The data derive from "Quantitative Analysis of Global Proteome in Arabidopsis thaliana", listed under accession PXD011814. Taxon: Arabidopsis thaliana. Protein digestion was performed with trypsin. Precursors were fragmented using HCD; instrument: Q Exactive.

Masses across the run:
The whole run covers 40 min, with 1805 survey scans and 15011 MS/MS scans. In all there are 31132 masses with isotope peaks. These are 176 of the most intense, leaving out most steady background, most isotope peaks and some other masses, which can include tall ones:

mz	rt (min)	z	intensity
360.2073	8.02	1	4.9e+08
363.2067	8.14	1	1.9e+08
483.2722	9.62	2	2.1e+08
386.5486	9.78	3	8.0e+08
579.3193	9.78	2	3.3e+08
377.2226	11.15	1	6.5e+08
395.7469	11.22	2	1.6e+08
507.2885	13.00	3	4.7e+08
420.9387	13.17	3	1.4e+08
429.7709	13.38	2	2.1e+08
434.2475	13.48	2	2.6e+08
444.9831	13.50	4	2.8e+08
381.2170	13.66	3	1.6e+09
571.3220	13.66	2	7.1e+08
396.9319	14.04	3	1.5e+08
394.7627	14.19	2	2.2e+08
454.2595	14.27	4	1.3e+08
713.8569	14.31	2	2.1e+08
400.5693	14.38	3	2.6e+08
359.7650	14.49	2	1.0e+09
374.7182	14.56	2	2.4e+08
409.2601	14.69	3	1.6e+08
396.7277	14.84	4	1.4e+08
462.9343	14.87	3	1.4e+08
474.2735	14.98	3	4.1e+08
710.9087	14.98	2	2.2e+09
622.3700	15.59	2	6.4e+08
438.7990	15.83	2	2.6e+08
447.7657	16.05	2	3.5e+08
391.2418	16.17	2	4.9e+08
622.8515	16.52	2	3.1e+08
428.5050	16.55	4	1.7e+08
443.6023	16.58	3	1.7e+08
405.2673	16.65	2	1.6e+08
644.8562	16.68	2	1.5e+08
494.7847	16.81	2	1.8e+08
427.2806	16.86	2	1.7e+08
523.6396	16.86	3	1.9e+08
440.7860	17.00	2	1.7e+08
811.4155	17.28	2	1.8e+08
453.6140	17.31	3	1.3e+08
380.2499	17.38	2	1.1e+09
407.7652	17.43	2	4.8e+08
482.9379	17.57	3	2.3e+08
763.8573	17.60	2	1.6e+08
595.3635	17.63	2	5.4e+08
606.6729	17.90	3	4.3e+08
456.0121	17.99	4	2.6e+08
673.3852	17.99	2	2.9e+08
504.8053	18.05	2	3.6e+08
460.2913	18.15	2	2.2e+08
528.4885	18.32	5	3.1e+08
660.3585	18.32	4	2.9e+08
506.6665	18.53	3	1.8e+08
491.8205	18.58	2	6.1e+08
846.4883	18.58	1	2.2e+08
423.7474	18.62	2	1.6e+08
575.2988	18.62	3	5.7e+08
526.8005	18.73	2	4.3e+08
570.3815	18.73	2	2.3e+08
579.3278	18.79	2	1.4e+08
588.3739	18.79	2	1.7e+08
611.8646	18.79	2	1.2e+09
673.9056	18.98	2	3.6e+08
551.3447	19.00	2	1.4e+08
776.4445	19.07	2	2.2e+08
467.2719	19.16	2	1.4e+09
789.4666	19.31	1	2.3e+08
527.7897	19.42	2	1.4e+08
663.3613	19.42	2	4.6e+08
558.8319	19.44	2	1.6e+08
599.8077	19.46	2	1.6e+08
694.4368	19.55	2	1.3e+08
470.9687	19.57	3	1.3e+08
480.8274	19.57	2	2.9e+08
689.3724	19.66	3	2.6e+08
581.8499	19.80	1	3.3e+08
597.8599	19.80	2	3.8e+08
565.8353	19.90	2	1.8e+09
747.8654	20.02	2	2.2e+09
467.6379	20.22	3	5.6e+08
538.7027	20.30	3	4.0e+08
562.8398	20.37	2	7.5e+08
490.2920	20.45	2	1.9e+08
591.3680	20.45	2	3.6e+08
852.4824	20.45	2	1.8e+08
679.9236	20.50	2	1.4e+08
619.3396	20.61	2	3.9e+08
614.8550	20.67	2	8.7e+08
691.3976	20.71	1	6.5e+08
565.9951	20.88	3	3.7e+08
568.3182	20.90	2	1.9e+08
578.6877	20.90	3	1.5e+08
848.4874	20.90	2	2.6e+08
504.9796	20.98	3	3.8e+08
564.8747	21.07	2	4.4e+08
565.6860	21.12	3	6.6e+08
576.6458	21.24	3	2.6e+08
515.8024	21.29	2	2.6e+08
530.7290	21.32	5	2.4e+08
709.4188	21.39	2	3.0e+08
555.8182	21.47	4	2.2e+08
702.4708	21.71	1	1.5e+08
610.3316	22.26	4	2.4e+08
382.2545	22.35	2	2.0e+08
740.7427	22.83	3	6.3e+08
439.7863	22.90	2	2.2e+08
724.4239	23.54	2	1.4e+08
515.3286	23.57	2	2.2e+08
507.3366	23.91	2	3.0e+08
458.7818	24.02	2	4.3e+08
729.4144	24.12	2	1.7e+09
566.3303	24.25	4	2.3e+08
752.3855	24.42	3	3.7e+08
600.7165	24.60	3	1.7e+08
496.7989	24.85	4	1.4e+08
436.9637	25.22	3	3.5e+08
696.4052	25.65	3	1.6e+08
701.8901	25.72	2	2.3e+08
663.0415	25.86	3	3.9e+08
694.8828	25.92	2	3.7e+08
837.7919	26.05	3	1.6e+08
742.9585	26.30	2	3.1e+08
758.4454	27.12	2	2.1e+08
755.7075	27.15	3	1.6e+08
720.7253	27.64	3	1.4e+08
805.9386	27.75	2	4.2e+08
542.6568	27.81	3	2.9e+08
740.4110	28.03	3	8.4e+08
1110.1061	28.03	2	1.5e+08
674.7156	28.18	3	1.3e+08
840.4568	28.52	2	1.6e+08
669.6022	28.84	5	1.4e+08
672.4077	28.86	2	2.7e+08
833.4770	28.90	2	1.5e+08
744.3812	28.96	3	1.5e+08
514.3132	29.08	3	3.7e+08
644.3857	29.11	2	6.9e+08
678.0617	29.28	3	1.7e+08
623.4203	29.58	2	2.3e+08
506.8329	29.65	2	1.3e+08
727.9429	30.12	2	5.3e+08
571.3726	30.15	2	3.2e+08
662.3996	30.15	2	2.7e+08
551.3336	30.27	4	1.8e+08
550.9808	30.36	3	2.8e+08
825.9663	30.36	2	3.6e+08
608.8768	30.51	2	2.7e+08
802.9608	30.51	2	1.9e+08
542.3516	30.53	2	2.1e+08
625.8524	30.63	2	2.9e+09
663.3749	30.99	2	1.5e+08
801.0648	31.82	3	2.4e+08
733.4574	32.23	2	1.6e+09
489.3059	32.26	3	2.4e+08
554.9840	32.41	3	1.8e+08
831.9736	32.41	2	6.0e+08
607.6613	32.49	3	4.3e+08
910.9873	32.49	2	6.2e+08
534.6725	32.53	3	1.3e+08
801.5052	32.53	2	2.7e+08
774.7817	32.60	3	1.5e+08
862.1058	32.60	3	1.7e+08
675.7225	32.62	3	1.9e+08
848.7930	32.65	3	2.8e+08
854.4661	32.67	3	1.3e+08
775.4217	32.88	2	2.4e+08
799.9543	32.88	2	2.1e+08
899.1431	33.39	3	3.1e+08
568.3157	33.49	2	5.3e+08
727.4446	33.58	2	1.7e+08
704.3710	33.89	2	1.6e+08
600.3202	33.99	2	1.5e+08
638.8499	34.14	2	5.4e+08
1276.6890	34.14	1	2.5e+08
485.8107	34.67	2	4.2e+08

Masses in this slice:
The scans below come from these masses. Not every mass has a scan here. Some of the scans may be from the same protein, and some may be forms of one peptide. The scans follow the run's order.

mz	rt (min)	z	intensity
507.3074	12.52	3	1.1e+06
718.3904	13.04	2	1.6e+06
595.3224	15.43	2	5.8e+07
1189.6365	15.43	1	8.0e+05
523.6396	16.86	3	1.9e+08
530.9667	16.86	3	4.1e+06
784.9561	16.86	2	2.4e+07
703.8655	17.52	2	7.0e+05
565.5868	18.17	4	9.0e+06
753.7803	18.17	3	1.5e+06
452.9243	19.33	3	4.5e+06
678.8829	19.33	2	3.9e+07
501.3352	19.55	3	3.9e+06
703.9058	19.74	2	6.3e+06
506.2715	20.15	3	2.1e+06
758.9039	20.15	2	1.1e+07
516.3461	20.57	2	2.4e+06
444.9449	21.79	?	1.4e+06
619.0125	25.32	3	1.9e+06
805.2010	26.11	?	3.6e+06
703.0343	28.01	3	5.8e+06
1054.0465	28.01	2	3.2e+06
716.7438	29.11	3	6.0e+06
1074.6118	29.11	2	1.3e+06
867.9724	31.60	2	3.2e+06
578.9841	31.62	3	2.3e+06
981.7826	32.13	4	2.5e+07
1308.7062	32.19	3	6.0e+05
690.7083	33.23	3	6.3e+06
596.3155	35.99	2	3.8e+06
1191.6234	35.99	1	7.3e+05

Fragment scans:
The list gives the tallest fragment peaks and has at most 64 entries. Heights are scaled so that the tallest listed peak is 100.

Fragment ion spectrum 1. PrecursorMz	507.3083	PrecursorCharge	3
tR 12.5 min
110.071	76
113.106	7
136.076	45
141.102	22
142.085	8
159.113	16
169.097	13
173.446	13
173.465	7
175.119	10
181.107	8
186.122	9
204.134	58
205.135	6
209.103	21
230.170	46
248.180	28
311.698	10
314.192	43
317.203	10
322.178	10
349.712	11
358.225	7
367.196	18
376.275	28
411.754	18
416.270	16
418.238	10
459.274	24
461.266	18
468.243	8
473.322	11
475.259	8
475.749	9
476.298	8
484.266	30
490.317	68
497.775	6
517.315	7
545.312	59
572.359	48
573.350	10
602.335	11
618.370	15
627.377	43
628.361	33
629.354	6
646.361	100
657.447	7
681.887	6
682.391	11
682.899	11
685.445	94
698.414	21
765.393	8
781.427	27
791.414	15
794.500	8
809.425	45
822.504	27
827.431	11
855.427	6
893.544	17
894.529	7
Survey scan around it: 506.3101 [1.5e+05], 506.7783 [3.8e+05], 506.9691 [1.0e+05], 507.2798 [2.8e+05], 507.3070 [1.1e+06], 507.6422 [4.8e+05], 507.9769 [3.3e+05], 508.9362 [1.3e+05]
Fragment matches:
ion	m/z
imm. H	110.071
tag ion	230.170
y3++	314.192
y4++	349.712
b1	358.225
y1	376.275
b5++	411.754
y5++	418.238
b2	459.274
y2	490.317
b3	572.359
y3	627.377
a4	657.447
b4	685.445
y4	698.414
b5	822.504
b6	893.544
Ranked matches:
- (+229.16)-QTLLHAHNK(+229.16) [almost certain, 99%]

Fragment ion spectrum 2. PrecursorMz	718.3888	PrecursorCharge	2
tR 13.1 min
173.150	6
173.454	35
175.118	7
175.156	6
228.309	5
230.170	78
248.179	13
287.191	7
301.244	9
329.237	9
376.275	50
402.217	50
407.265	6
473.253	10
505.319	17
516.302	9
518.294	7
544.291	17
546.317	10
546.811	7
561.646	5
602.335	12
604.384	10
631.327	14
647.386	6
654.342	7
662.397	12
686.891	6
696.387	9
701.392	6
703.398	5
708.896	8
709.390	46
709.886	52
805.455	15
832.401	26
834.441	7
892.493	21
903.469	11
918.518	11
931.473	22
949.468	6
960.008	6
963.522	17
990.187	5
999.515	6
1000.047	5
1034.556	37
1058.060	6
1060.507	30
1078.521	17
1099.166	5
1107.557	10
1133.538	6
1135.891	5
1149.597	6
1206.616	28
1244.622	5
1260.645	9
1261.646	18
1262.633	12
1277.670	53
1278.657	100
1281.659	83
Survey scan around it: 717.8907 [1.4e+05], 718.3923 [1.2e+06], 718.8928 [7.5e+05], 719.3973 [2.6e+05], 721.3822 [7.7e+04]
Fragment matches:
ion	m/z
tag ion	230.170
b1	287.191
y1	376.275
b2	402.217
b3	473.253
y2	505.319
b4	544.291
y3	604.384
b5	631.327
y4-NH3	701.392
precursor-H2O++	709.390
precursor-NH3++	709.886
y5	805.455
b7	832.401
y6	892.493
a8	903.469
b8	931.473
y7	963.522
y8	1034.556
b9	1060.507
y9	1149.597
Ranked matches:
- (+229.16)-GDAASSNVEK(+229.16) [highly likely, 90%]

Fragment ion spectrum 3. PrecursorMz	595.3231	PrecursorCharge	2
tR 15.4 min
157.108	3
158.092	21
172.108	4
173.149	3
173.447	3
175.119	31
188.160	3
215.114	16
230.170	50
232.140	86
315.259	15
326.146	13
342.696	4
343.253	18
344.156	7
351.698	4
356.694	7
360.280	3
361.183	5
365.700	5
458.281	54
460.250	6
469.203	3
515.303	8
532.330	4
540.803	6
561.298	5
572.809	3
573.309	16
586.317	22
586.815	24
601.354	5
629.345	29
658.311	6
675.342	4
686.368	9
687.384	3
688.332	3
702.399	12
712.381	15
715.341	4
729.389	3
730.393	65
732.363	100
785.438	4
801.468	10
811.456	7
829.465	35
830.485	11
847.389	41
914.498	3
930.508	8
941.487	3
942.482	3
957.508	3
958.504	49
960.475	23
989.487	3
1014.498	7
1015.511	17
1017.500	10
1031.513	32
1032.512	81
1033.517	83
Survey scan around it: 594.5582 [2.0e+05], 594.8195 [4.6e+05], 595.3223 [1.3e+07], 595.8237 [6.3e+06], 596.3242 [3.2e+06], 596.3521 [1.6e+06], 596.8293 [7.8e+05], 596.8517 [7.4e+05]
Fragment matches:
ion	m/z
y1-H2O	157.108
y1-NH3	158.092
y1	175.119
y2-NH3	215.114
tag ion	230.170
y2	232.140
a1	315.259
b1	343.253
y3-NH3	344.156
y3	361.183
b2	458.281
y4	460.250
b3	515.303
y5	561.298
precursor-H2O++	586.317
precursor-H2O++ isotope	586.815
a4	601.354
b4	629.345
y6-NH3	658.311
y6	675.342
a5	702.399
b5-H2O	712.381
y7-NH3	715.341
b5	730.393
y7	732.363
a6	801.468
b6-H2O	811.456
b6	829.465
y8	847.389
a7	930.508
b7	958.504
Ranked matches:
- (+229.16)-LN(+0.98)GNTVEGR [almost certain, 99%]

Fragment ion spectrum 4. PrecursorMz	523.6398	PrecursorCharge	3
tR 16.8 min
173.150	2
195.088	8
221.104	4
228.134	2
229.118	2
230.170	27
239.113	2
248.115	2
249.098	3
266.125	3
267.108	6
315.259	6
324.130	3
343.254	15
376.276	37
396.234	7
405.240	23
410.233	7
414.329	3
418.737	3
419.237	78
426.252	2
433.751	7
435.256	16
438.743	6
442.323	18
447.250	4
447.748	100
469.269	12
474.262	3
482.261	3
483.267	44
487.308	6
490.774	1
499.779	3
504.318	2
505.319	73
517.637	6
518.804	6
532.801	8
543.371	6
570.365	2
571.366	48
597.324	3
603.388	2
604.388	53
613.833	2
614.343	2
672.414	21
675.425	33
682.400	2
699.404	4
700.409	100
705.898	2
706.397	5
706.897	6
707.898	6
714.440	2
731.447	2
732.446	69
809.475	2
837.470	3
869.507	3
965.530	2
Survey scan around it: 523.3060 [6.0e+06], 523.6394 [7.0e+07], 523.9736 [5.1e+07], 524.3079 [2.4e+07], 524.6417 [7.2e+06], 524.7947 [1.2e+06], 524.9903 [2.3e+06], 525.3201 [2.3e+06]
Fragment matches:
ion	m/z
HG internal	195.088
GAV internal	228.134
VE internal	229.118
tag ion	230.170
EH-CO internal	239.113
EH-H2O internal	249.098
HGA internal	266.125
EH internal	267.108
a1	315.259
EHG internal	324.130
b1	343.254
y1	376.276
b5-H2O++	410.233
a2	414.329
b5++	419.237
y6-H2O++	426.252
y6++	435.256
b6-H2O++	438.743
b2	442.323
b6++	447.748
b7-H2O++	474.262
b7++	483.267
y2-H2O	487.308
y7-H2O++	490.774
y7++	499.779
y2	505.319
precursor-H2O+++	517.637
b8++	532.801
a3	543.371
b3	571.366
b9++	597.324
y3	604.388
y9++	613.833
a4	672.414
y4	675.425
b4-H2O	682.400
b4	700.409
y5-H2O	714.440
y5	732.446
a5	809.475
b5	837.470
y6	869.507
b7	965.530
Ranked matches:
- (+229.16)-LVEEHGAVEK(+229.16) [almost certain, 99%]

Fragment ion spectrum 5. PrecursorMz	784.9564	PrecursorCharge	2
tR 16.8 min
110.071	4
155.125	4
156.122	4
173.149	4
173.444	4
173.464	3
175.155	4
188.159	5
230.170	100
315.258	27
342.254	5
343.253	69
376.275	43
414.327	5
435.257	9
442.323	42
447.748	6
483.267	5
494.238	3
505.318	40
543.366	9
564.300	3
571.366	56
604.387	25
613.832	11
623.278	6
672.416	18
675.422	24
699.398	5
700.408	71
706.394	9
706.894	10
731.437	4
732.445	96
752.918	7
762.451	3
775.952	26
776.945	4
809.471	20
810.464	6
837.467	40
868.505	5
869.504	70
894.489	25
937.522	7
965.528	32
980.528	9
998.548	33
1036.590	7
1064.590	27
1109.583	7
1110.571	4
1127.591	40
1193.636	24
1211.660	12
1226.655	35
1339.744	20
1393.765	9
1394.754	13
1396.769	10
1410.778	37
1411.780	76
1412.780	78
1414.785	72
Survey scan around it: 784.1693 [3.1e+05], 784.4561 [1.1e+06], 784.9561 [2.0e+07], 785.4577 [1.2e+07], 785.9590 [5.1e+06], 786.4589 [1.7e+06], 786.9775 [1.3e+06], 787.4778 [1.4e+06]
The same neutral mass as scan 4, at another charge and at about the same time. Recurring here: scan 4's y1, y2, y3, y4, y5, y6, y6++ and y9++.
Fragment matches:
ion	m/z
imm. H	110.071
tag ion	230.170
a1	315.258
b1	343.253
y1	376.275
a2	414.327
y6++	435.257
b2	442.323
b6++	447.748
b7++	483.267
y2	505.318
a3	543.366
y8++	564.300
b3	571.366
y3	604.387
y9++	613.832
a4	672.416
y4	675.422
b4	700.408
y5	732.445
precursor-H2O++	775.952
a5	809.471
b5	837.467
y6	869.504
b6	894.489
b7	965.528
y7-H2O	980.528
y7	998.548
b8	1064.590
y8-H2O	1109.583
y8-NH3	1110.571
y8	1127.591
b9	1193.636
y9	1226.655
Ranked matches:
- (+229.16)-LVEEHGAVEK(+229.16) [almost certain, 99%]

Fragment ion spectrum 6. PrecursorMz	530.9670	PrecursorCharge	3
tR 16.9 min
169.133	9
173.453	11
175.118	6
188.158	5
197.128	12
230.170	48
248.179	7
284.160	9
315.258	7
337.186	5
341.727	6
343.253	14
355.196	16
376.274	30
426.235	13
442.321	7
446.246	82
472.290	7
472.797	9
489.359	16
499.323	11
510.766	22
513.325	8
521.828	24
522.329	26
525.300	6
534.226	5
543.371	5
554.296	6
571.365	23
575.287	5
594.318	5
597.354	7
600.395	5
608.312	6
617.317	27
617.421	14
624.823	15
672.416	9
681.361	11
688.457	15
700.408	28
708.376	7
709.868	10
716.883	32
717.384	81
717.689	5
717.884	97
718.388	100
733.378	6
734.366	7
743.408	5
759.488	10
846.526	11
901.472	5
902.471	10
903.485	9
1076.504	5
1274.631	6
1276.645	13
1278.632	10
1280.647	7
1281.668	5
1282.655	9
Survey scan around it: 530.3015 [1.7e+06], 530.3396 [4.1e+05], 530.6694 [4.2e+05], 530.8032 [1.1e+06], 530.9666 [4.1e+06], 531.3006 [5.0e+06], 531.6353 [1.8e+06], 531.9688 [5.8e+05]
Fragment matches: none
Ranked matches: unknown

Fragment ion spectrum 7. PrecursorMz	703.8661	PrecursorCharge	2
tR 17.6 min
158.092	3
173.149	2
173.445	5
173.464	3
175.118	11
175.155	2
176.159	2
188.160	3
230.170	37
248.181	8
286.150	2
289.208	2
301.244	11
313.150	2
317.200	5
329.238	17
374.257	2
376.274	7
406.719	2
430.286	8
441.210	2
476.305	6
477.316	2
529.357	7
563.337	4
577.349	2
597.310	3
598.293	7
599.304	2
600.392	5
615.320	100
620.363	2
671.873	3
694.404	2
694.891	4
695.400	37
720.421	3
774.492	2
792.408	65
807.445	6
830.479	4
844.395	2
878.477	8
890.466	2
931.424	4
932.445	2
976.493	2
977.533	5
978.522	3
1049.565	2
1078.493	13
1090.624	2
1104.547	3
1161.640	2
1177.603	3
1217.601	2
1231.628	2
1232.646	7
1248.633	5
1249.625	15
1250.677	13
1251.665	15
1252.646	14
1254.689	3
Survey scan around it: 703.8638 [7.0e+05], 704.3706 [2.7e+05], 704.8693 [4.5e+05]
Fragment matches:
ion	m/z
y1-NH3	158.092
y1	175.118
tag ion	230.170
y2-NH3	286.150
a1	301.244
PSQ internal	313.150
b1	329.238
PSQQ internal	441.210
b2	476.305
b3	563.337
y5-H2O	597.310
y5-NH3	598.293
y5	615.320
b4	620.363
b6	792.408
y8	844.395
y9	931.424
b8	976.493
y10	1078.493
b9	1104.547
Ranked matches:
- (+229.16)-VFSGGDPSQQR [almost certain, 99%]
Probable second peptide in the scan: (+229.16)-SLVATENSK(+229.16), 2+, precursor 703.92. Ions: y1 376.274, b2 430.286, b3 529.357, y3 577.349, b4 600.392, y5 807.445, b6 830.479, y6 878.477, y8 1090.624

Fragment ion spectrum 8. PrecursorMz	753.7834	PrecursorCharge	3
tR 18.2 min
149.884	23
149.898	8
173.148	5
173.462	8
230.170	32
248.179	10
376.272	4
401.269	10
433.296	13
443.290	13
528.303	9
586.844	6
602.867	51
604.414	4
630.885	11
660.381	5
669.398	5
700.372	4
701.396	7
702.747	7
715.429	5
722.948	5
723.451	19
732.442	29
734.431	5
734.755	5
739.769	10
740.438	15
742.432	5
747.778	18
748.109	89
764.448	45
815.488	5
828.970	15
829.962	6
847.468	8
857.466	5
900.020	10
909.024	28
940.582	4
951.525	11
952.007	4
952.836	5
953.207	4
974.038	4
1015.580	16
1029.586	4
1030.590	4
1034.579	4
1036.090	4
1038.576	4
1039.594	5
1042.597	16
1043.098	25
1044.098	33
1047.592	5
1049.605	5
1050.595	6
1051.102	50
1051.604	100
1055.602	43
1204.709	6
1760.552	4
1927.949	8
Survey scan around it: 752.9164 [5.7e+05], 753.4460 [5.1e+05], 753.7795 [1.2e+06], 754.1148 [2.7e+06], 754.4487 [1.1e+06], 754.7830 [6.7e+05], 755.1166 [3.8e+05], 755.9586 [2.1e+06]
Fragment matches:
ion	m/z
tag ion	230.170
y1	376.272
y2	433.296
b2	443.290
b8++	528.303
y7++	602.867
y8++	660.381
y9-NH3++	701.396
y5	732.442
precursor-H2O+++	747.778
precursor-NH3+++	748.109
b10++	764.448
b11++	828.970
y6	847.468
b12++	857.466
y13-H2O++	900.020
y13++	909.024
b7	940.582
b8-NH3	1038.576
b8	1055.602
y7	1204.709
Ranked matches:
- (+229.16)-GRPSTIVDK(+229.16)DEGLGK(+229.16) [almost certain, 99%]

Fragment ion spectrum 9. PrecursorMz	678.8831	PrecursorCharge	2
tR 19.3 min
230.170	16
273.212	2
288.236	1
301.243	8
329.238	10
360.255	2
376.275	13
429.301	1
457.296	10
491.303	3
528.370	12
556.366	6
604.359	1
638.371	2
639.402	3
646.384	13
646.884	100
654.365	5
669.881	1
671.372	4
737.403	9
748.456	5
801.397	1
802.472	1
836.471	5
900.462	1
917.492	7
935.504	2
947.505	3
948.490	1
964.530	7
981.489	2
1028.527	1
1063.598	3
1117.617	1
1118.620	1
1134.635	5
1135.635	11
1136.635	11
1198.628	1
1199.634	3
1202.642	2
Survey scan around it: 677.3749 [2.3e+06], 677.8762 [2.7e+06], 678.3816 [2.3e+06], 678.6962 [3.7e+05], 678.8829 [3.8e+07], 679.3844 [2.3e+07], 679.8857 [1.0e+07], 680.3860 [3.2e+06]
Fragment matches:
ion	m/z
tag ion	230.170
a1	301.243
b1	329.238
y1	376.275
a2	429.301
b2	457.296
y2	491.303
a3	528.370
b3	556.366
b4-CH4SO	639.402
precursor-CH4SO++	646.884
y3	654.365
precursor-H2O++	669.881
y4-CH4SO	737.403
y4	801.397
y5-CH4SO	836.471
y5	900.462
b6-CH4SO	917.492
y6-CH4SO	964.530
b6	981.489
y6	1028.527
Ranked matches:
- (+229.16)-VQVM(+15.99)YDK(+229.16) [almost certain, 99%]

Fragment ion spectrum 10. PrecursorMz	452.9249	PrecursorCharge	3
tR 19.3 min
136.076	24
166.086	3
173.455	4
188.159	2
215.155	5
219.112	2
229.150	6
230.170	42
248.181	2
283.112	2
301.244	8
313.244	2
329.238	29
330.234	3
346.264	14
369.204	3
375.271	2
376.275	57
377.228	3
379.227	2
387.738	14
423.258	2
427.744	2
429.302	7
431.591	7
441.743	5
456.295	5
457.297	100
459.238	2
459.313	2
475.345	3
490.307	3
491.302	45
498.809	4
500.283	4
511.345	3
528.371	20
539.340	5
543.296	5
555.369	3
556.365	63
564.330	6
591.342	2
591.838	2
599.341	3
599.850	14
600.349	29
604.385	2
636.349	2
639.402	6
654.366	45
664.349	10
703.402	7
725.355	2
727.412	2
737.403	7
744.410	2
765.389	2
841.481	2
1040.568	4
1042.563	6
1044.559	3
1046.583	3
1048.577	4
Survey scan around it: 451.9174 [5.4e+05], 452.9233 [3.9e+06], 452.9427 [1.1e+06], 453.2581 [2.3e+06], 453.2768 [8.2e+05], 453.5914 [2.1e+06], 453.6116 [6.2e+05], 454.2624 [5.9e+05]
Same neutral mass as scan 9, at another charge and at about the same time. Recurring here: scan 9's b1, b2, b3, y1, y2 and y3.
Fragment matches:
ion	m/z
imm. Y	136.076
tag ion	230.170
a1	301.244
b1	329.238
y1	376.275
a2	429.302
precursor-CH4SO+++	431.591
b2	457.297
y2	491.302
a3	528.371
b3-NH3	539.340
b3	556.365
y3-H2O	636.349
b4-CH4SO	639.402
y3	654.366
b4	703.402
y4-CH4SO	737.403
Ranked matches:
- (+229.16)-VQVM(+15.99)YDK(+229.16) [almost certain, 99%]

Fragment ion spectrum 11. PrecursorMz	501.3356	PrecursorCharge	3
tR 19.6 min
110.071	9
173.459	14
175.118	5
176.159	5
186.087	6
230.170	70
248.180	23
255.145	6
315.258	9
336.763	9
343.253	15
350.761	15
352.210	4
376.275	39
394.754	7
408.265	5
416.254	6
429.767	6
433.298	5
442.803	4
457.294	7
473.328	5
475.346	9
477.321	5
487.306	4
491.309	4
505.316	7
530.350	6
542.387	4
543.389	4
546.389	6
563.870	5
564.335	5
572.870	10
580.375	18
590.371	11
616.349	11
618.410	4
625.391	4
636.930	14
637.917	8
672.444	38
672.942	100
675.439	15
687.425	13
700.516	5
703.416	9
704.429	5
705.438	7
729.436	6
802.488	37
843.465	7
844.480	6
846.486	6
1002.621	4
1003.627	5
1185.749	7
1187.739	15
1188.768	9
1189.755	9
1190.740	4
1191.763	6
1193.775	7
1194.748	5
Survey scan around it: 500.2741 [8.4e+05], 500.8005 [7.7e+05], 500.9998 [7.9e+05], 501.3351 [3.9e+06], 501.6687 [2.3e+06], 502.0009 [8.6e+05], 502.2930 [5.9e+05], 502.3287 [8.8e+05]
Fragment matches:
ion	m/z
tag ion	230.170
a1	315.258
b1	343.253
b2++	350.761
y1	376.275
b4++	442.803
y2-H2O	487.306
y2	505.316
b6++	563.870
y6++	580.375
y3	618.410
y4-H2O	687.425
b2	700.516
y4	705.438
y5	802.488
Ranked matches:
- (+229.16)-IK(+229.16)PSLEK(+229.16) [almost certain, 99%]

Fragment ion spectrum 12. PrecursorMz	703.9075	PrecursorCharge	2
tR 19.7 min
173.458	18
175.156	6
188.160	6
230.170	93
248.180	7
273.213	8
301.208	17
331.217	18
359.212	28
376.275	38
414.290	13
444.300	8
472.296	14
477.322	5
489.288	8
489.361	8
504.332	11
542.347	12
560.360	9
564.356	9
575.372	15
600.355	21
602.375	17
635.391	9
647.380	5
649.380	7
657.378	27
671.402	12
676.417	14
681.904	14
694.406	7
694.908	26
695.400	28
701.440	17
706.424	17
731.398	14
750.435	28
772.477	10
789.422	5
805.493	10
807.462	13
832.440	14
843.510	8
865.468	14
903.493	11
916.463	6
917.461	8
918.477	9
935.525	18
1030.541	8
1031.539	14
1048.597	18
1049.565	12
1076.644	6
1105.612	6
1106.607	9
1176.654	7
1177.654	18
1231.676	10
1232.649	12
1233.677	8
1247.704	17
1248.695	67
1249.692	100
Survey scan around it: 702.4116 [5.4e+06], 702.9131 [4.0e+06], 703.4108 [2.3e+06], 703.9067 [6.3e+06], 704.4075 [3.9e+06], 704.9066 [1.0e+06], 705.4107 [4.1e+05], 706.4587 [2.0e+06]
Fragment matches:
ion	m/z
tag ion	230.170
a1	331.217
b1	359.212
y1	376.275
a2	444.300
b2	472.296
y2	504.332
y3	575.372
b3	600.355
y4	676.417
precursor-H2O++	694.908
precursor-NH3++	695.400
b4	731.398
y5	807.462
b5	832.440
b6	903.493
y6-NH3	918.477
y6	935.525
b7	1031.539
y7	1048.597
Ranked matches:
- (+229.16)-ELQMTAQK(+229.16) [almost certain, 99%]

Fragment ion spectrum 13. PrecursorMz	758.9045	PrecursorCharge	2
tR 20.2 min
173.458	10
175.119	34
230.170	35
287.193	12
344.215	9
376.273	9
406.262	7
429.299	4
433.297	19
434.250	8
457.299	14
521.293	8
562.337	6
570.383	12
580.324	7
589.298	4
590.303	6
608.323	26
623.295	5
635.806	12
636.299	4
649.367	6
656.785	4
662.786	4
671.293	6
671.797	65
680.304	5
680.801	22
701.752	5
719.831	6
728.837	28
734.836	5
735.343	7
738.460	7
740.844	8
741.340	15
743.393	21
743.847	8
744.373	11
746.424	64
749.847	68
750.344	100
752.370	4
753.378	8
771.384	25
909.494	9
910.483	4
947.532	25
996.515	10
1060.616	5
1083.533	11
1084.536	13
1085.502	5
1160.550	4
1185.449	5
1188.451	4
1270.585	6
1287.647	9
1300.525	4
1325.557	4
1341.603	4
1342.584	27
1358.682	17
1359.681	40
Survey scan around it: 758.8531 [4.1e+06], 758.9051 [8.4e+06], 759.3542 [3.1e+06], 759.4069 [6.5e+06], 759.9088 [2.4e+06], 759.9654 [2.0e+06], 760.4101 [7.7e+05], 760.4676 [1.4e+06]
Fragment matches:
ion	m/z
tag ion	230.170
b1	287.193
y1	376.273
a2	406.262
y2	433.297
b3	521.293
y3	562.337
a4	580.324
b4-H2O	590.303
b4	608.323
y4	649.367
a5	743.393
y5	746.424
b5-H2O	753.378
b5	771.384
y6	909.494
y7	996.515
y8	1083.533
b8	1084.536
Ranked matches:
- (+229.16)-GFSSYPSEGK(+229.16) [almost certain, 99%]

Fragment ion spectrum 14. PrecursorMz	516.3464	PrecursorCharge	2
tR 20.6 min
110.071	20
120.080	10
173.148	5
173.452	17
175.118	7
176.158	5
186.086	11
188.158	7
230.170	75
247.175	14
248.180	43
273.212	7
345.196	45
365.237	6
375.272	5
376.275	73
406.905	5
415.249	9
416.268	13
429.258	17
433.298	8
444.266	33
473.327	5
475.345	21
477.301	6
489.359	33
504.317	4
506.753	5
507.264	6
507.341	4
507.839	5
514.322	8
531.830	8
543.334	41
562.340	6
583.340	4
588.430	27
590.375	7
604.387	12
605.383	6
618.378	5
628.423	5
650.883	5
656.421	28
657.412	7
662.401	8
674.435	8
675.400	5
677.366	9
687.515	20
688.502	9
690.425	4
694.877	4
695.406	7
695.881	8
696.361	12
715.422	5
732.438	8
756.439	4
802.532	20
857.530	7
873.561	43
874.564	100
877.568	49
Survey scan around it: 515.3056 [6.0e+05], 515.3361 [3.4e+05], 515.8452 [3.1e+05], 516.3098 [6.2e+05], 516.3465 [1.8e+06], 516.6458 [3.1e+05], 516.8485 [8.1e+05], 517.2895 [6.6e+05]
Fragment matches: none
Ranked matches: unknown

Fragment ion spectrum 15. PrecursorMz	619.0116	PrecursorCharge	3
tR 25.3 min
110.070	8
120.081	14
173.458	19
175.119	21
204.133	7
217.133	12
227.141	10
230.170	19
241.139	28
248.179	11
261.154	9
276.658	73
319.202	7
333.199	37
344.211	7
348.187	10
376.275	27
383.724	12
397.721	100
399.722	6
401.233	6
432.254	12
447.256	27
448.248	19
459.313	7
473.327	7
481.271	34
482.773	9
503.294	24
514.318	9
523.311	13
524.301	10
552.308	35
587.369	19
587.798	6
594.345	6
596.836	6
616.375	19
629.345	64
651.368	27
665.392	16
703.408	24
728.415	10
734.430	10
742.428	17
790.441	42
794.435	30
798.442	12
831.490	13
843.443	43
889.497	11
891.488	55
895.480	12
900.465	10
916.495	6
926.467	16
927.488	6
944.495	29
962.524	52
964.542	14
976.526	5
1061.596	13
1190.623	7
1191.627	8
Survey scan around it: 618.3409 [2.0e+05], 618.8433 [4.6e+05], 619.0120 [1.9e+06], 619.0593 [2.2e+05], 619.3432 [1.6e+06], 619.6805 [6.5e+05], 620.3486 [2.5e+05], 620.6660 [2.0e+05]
Fragment matches:
ion	m/z
imm. H	110.070
y1	175.119
tag ion	230.170
b2++	241.139
b3++	276.658
b4++	333.199
b1	344.211
b5++	397.721
y4	432.254
b6++	447.256
b2	481.271
b7++	482.773
y5	503.294
b3	552.308
y6	616.375
b4	665.392
y7	703.408
y8	790.441
b5	794.435
y9	891.488
y10	962.524
b7	964.542
y11	1061.596
Ranked matches:
- (+229.16)-NHALEVATSSLASVAR [almost certain, 99%]

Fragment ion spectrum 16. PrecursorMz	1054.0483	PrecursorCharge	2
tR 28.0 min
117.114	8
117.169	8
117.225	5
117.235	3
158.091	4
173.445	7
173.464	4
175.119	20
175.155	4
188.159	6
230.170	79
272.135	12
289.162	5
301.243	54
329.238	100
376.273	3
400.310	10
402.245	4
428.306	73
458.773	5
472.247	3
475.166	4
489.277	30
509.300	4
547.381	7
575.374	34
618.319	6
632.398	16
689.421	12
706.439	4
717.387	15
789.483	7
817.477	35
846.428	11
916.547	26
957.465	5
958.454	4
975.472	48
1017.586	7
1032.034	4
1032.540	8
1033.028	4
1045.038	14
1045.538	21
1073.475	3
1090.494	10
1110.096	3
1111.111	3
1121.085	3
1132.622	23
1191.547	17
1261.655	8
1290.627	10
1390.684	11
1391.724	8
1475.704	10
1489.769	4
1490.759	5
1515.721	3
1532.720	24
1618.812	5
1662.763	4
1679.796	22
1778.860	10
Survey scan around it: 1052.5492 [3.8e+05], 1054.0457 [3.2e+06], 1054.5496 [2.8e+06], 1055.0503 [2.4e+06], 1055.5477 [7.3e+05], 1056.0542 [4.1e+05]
Fragment matches:
ion	m/z
y1-NH3	158.091
y1	175.119
tag ion	230.170
y2-NH3	272.135
y2	289.162
a1	301.243
b1	329.238
a2	400.310
y3	402.245
b2	428.306
y4-NH3	472.247
TDEE internal	475.166
y4	489.277
a3	547.381
b3	575.374
y5	618.319
b4	632.398
b5	689.421
y6	717.387
a6	789.483
b6	817.477
y7	846.428
b7	916.547
y8-H2O	957.465
y8-NH3	958.454
y8	975.472
b8	1017.586
precursor-H2O++	1045.038
precursor-NH3++	1045.538
y9-NH3	1073.475
y9	1090.494
b9	1132.622
y10	1191.547
b10	1261.655
y11	1290.627
b11	1390.684
y13	1475.704
b12	1489.769
y14	1532.720
b13	1618.812
y15-NH3	1662.763
y15	1679.796
y16	1778.860
Ranked matches:
- (+229.16)-VVFGGQVTDEEVESLNR [almost certain, 99%]

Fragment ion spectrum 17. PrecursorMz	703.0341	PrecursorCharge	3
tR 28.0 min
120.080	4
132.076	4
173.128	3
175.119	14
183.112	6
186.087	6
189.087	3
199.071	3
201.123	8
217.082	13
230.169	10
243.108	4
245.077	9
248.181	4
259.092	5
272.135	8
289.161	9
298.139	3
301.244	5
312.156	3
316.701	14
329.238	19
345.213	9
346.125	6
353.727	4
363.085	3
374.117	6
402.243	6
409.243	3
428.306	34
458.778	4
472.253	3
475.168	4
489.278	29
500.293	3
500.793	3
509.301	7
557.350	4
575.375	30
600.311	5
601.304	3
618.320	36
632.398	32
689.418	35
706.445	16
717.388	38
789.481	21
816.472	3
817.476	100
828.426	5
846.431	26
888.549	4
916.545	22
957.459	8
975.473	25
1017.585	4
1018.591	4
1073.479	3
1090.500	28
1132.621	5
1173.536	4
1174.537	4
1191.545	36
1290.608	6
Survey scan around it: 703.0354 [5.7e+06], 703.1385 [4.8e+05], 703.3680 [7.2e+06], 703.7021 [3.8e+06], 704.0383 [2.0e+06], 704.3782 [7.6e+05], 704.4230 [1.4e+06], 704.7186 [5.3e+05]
The same neutral mass as scan 16, at another charge and at about the same time. Recurring here: scan 16's y4, y5, y6, y7, y8, y9, y10 and y11.
Fragment matches:
ion	m/z
imm. F	120.080
VT-CO internal	173.128
y1	175.119
VT-H2O internal	183.112
GQ internal	186.087
TD-CO internal	189.087
TD-H2O internal	199.071
VT internal	201.123
TD internal	217.082
tag ion	230.169
GGQ internal	243.108
DE internal	245.077
EE internal	259.092
y2-NH3	272.135
y2	289.161
a1	301.244
b1	329.238
TDE internal	346.125
DEE internal	374.117
y3	402.243
b2	428.306
y4-NH3	472.253
TDEE internal	475.168
y4	489.278
b3	575.375
y5-H2O	600.311
y5	618.320
b4	632.398
b5	689.418
y6	717.388
a6	789.481
b6	817.476
y7-H2O	828.426
y7	846.431
a7	888.549
b7	916.545
y8-H2O	957.459
y8	975.473
b8	1017.585
b8 isotope	1018.591
y9-NH3	1073.479
y9	1090.500
b9	1132.621
y10-H2O	1173.536
y10-H2O isotope	1174.537
y10	1191.545
y11	1290.608
Ranked matches:
- (+229.16)-VVFGGQVTDEEVESLNR [almost certain, 99%]

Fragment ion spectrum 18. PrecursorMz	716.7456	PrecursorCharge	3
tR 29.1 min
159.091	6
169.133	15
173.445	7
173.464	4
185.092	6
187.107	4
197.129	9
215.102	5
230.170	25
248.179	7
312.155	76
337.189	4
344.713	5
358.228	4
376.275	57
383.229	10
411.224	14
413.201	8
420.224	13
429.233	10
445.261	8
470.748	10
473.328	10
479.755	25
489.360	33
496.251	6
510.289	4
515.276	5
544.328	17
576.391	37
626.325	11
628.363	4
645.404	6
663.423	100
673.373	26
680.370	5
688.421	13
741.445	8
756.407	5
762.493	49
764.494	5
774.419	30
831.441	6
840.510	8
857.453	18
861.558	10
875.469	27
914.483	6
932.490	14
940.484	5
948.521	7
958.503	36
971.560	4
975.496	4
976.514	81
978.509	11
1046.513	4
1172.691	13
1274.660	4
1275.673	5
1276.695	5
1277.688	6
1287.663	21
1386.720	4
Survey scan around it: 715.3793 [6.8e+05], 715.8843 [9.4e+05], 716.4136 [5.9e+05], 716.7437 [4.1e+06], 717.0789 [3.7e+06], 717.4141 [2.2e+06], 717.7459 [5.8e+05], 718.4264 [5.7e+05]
Fragment matches:
ion	m/z
PV-CO internal	169.133
SV internal	187.107
PV internal	197.129
VD internal	215.102
tag ion	230.170
PVD internal	312.155
b1	358.228
y1	376.275
PVDV internal	411.224
TPVD internal	413.201
b2	445.261
y2	489.360
PVDVV internal	510.289
b3	544.328
y3	576.391
y4	663.423
b4	673.373
b5-H2O	756.407
y5	762.493
b5	774.419
b6-H2O	857.453
y6	861.558
b6	875.469
a7	948.521
b7-H2O	958.503
b7	976.514
b10	1287.663
b11	1386.720
Ranked matches:
- (+229.16)-QSVETTTPVDVVSSLK(+229.16) [almost certain, 99%]

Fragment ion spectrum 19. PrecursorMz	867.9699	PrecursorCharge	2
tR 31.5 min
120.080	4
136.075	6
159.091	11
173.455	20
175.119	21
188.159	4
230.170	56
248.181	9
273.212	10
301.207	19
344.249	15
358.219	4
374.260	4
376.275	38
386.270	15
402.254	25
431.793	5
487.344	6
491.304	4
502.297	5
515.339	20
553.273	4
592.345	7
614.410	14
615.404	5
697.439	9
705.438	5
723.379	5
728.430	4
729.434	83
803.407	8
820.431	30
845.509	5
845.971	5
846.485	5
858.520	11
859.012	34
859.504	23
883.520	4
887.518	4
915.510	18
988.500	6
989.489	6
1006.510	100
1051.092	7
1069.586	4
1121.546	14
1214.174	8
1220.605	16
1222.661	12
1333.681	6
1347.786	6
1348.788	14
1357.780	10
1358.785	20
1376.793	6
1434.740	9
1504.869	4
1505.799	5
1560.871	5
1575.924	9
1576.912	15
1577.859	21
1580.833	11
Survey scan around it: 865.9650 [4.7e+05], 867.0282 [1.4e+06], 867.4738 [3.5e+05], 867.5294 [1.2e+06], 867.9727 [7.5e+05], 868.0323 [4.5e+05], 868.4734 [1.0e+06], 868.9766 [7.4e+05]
Fragment matches:
ion	m/z
imm. Y	136.075
imm. W	159.091
y1	175.119
tag ion	230.170
a1	273.212
b1	301.207
a2	374.260
b2	402.254
a3	487.344
b3	515.339
y5	553.273
b4	614.410
y7	723.379
b5	729.434
y8-NH3	803.407
y8	820.431
a6	887.518
b6	915.510
y9-H2O	988.500
y9-NH3	989.489
y9	1006.510
b8	1069.586
y10	1121.546
y11	1220.605
y12	1333.681
y13	1434.740
Ranked matches:
- (+229.16)-ATIVDWPGLGYSAR [almost certain, 99%]

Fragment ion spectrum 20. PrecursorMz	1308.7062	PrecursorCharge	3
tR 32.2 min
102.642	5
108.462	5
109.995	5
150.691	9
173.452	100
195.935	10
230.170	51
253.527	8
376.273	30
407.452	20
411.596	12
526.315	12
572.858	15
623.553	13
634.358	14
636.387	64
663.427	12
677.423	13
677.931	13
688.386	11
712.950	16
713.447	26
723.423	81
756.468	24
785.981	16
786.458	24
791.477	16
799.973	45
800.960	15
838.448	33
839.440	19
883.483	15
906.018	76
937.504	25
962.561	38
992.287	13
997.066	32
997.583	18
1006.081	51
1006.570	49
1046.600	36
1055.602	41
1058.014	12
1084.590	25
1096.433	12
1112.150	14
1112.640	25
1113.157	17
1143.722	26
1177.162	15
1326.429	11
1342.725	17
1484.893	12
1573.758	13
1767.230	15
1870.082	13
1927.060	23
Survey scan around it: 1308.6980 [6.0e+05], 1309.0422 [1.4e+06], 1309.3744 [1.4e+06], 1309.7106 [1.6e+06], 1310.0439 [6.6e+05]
Fragment matches:
ion	m/z
tag ion	230.170
y1	376.273
y3	636.387
b8++	677.423
b9++	712.950
b9++ isotope	713.447
y4	723.423
b10++	756.468
b5	786.458
b11-NH3++	791.477
b11++	799.973
y5	838.448
b13++	906.018
y6	937.504
b14++	962.561
b15-H2O++	997.066
b15-NH3++	997.583
b15++	1006.081
b16-H2O++	1046.600
b16++	1055.602
y7	1084.590
b17++	1112.150
b6	1143.722
y12	1573.758
Ranked matches:
- (+229.16)-VNITEK(+229.16)PIASSPDLSVLQSEDSAFVDSPYK(+229.16) [almost certain, 99%]

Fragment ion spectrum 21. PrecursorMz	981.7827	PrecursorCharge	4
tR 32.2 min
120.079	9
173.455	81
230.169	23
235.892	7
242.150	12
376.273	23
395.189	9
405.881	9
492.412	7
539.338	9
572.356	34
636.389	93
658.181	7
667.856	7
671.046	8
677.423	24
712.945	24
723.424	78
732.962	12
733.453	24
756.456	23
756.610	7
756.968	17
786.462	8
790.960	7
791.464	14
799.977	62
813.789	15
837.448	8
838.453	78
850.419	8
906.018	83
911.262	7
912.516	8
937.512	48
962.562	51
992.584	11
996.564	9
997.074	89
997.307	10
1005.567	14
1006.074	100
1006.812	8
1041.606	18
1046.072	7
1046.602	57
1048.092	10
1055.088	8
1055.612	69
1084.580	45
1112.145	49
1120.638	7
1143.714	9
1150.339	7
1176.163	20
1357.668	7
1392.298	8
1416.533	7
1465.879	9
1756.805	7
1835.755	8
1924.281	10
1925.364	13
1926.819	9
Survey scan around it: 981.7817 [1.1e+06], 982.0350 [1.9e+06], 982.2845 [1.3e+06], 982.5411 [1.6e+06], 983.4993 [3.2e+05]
The same neutral mass as scan 20, in a different charge state and at about the same time. Shared peaks include that scan's b16++, b17++, y1, y3, y4, y5, y6 and y7.
Fragment matches:
ion	m/z
imm. F	120.079
tag ion	230.169
LQ internal	242.150
y1	376.273
y2	539.338
b6++	572.356
y3	636.389
b8++	677.423
b9++	712.945
y4	723.424
b10++	756.456
b5	786.462
b11-H2O++	790.960
b11-NH3++	791.464
b11++	799.977
y5	838.453
b13++	906.018
y6	937.512
b14++	962.562
b15-H2O++	997.074
b15++	1006.074
b16-H2O++	1046.602
b16++	1055.612
y7	1084.580
b17++	1112.145
b6	1143.714
b18++	1176.163
y10	1357.668
Ranked matches:
- (+229.16)-VNITEK(+229.16)PIASSPDLSVLQSEDSAFVDSPYK(+229.16) [almost certain, 99%]

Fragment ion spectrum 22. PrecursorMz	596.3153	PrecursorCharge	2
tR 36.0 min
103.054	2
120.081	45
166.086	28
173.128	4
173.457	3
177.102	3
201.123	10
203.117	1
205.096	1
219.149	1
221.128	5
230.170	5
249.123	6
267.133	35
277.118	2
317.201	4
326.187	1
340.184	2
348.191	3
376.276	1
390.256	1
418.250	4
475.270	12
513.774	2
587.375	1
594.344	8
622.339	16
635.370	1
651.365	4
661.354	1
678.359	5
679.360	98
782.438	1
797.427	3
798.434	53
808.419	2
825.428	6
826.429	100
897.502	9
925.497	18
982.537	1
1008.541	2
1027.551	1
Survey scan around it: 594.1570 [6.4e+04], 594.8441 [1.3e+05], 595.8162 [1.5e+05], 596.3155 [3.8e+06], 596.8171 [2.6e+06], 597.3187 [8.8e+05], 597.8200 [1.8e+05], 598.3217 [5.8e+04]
Fragment matches:
ion	m/z
imm. F	120.081
y1	166.086
VT-CO internal	173.128
GF-CO internal	177.102
VT internal	201.123
GF internal	205.096
tag ion	230.170
y2-H2O	249.123
y2	267.133
b1	317.201
y3-H2O	348.191
a2	390.256
b2	418.250
b3	475.270
a4	594.344
b4	622.339
a5	651.365
b5-H2O	661.354
b5	679.360
a6	798.434
b6-H2O	808.419
b6	826.429
a7	897.502
b7	925.497
b8-H2O	1008.541
Ranked matches:
- (+229.16)-STGFGFVTF [almost certain, 99%]

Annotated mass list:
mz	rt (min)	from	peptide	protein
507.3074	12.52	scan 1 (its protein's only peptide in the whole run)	(+229.16)-QTLLHAHNK(+229.16)	VTI12 (rests on one peptide)
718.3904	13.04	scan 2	(+229.16)-GDAASSNVEK(+229.16)	N-lysine methyltransferase (F4IA48)
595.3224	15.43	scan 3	(+229.16)-LN(+0.98)GNTVEGR	Clustered mitochondria protein homolog (A0A7G2EQQ3)
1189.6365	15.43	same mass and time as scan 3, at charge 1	(+229.16)-LN(+0.98)GNTVEGR	Clustered mitochondria protein homolog (A0A7G2EQQ3)
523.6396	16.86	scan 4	(+229.16)-LVEEHGAVEK(+229.16)	Clustered mitochondria protein homolog (A0A7G2EQQ3)
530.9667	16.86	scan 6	unassigned	-
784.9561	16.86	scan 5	(+229.16)-LVEEHGAVEK(+229.16)	Clustered mitochondria protein homolog (A0A7G2EQQ3)
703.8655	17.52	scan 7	(+229.16)-VFSGGDPSQQR	hypothetical protein (A0A7G2EYL9)
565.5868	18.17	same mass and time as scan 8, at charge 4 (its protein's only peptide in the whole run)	(+229.16)-GRPSTIVDK(+229.16)DEGLGK(+229.16)	ACCT2 (rests on one peptide)
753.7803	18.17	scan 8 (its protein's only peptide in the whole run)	(+229.16)-GRPSTIVDK(+229.16)DEGLGK(+229.16)	ACCT2 (rests on one peptide)
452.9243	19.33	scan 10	(+229.16)-VQVM(+15.99)YDK(+229.16)	Clustered mitochondria protein homolog (A0A7G2EQQ3)
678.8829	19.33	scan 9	(+229.16)-VQVM(+15.99)YDK(+229.16)	Clustered mitochondria protein homolog (A0A7G2EQQ3)
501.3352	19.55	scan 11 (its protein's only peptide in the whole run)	(+229.16)-IK(+229.16)PSLEK(+229.16)	Calcyclin-binding protein (F4I4Q9) (rests on one peptide)
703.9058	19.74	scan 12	(+229.16)-ELQMTAQK(+229.16)	Clustered mitochondria protein homolog (A0A7G2EQQ3)
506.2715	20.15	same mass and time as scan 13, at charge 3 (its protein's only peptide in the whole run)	(+229.16)-GFSSYPSEGK(+229.16)	hypothetical protein (A0A7G2EB68) (rests on one peptide)
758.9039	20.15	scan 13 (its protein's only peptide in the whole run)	(+229.16)-GFSSYPSEGK(+229.16)	hypothetical protein (A0A7G2EB68) (rests on one peptide)
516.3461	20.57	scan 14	unassigned	-
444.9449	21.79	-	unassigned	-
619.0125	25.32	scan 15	(+229.16)-NHALEVATSSLASVAR	hypothetical protein (A0A7G2EYL9)
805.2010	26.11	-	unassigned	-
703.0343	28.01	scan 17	(+229.16)-VVFGGQVTDEEVESLNR	N-lysine methyltransferase (F4IA48)
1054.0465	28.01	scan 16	(+229.16)-VVFGGQVTDEEVESLNR	N-lysine methyltransferase (F4IA48)
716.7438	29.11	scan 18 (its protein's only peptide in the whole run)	(+229.16)-QSVETTTPVDVVSSLK(+229.16)	ZEP (rests on one peptide)
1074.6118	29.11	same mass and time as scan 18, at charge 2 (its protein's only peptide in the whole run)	(+229.16)-QSVETTTPVDVVSSLK(+229.16)	ZEP (rests on one peptide)
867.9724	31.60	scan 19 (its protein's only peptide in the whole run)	(+229.16)-ATIVDWPGLGYSAR	hypothetical protein (A0A7G2E7B3) (rests on one peptide)
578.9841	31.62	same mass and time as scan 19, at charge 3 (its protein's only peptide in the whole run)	(+229.16)-ATIVDWPGLGYSAR	hypothetical protein (A0A7G2E7B3) (rests on one peptide)
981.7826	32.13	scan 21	(+229.16)-VNITEK(+229.16)PIASSPDLSVLQSEDSAFVDSPYK(+229.16)	Clustered mitochondria protein homolog (A0A7G2EQQ3)
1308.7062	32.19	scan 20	(+229.16)-VNITEK(+229.16)PIASSPDLSVLQSEDSAFVDSPYK(+229.16)	Clustered mitochondria protein homolog (A0A7G2EQQ3)
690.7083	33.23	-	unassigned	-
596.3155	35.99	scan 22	(+229.16)-STGFGFVTF	Clustered mitochondria protein homolog (A0A7G2EQQ3)
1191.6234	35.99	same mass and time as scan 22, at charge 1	(+229.16)-STGFGFVTF	Clustered mitochondria protein homolog (A0A7G2EQQ3)

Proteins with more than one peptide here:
- Scans 2, 16 and 17: 2 peptides of N-lysine methyltransferase (At1g78150, F4IA48). These scans cover residues 49-65 and 251-260 of its 303 residues.
- Scans 3, 4, 5, 9, 10, 12, 20, 21 and 22: 6 peptides of Clustered mitochondria protein homolog (AT9943_LOCUS13402, A0A7G2EQQ3). These scans cover residues 1242-1249, 1476-1492, 1518-1526, 1530-1559 and 1598-1606 of its 1634 residues.
- Scans 7 and 15: 2 peptides of hypothetical protein (AT9943_LOCUS15162, A0A7G2EYL9). These scans cover residues 721-747 of its 974 residues.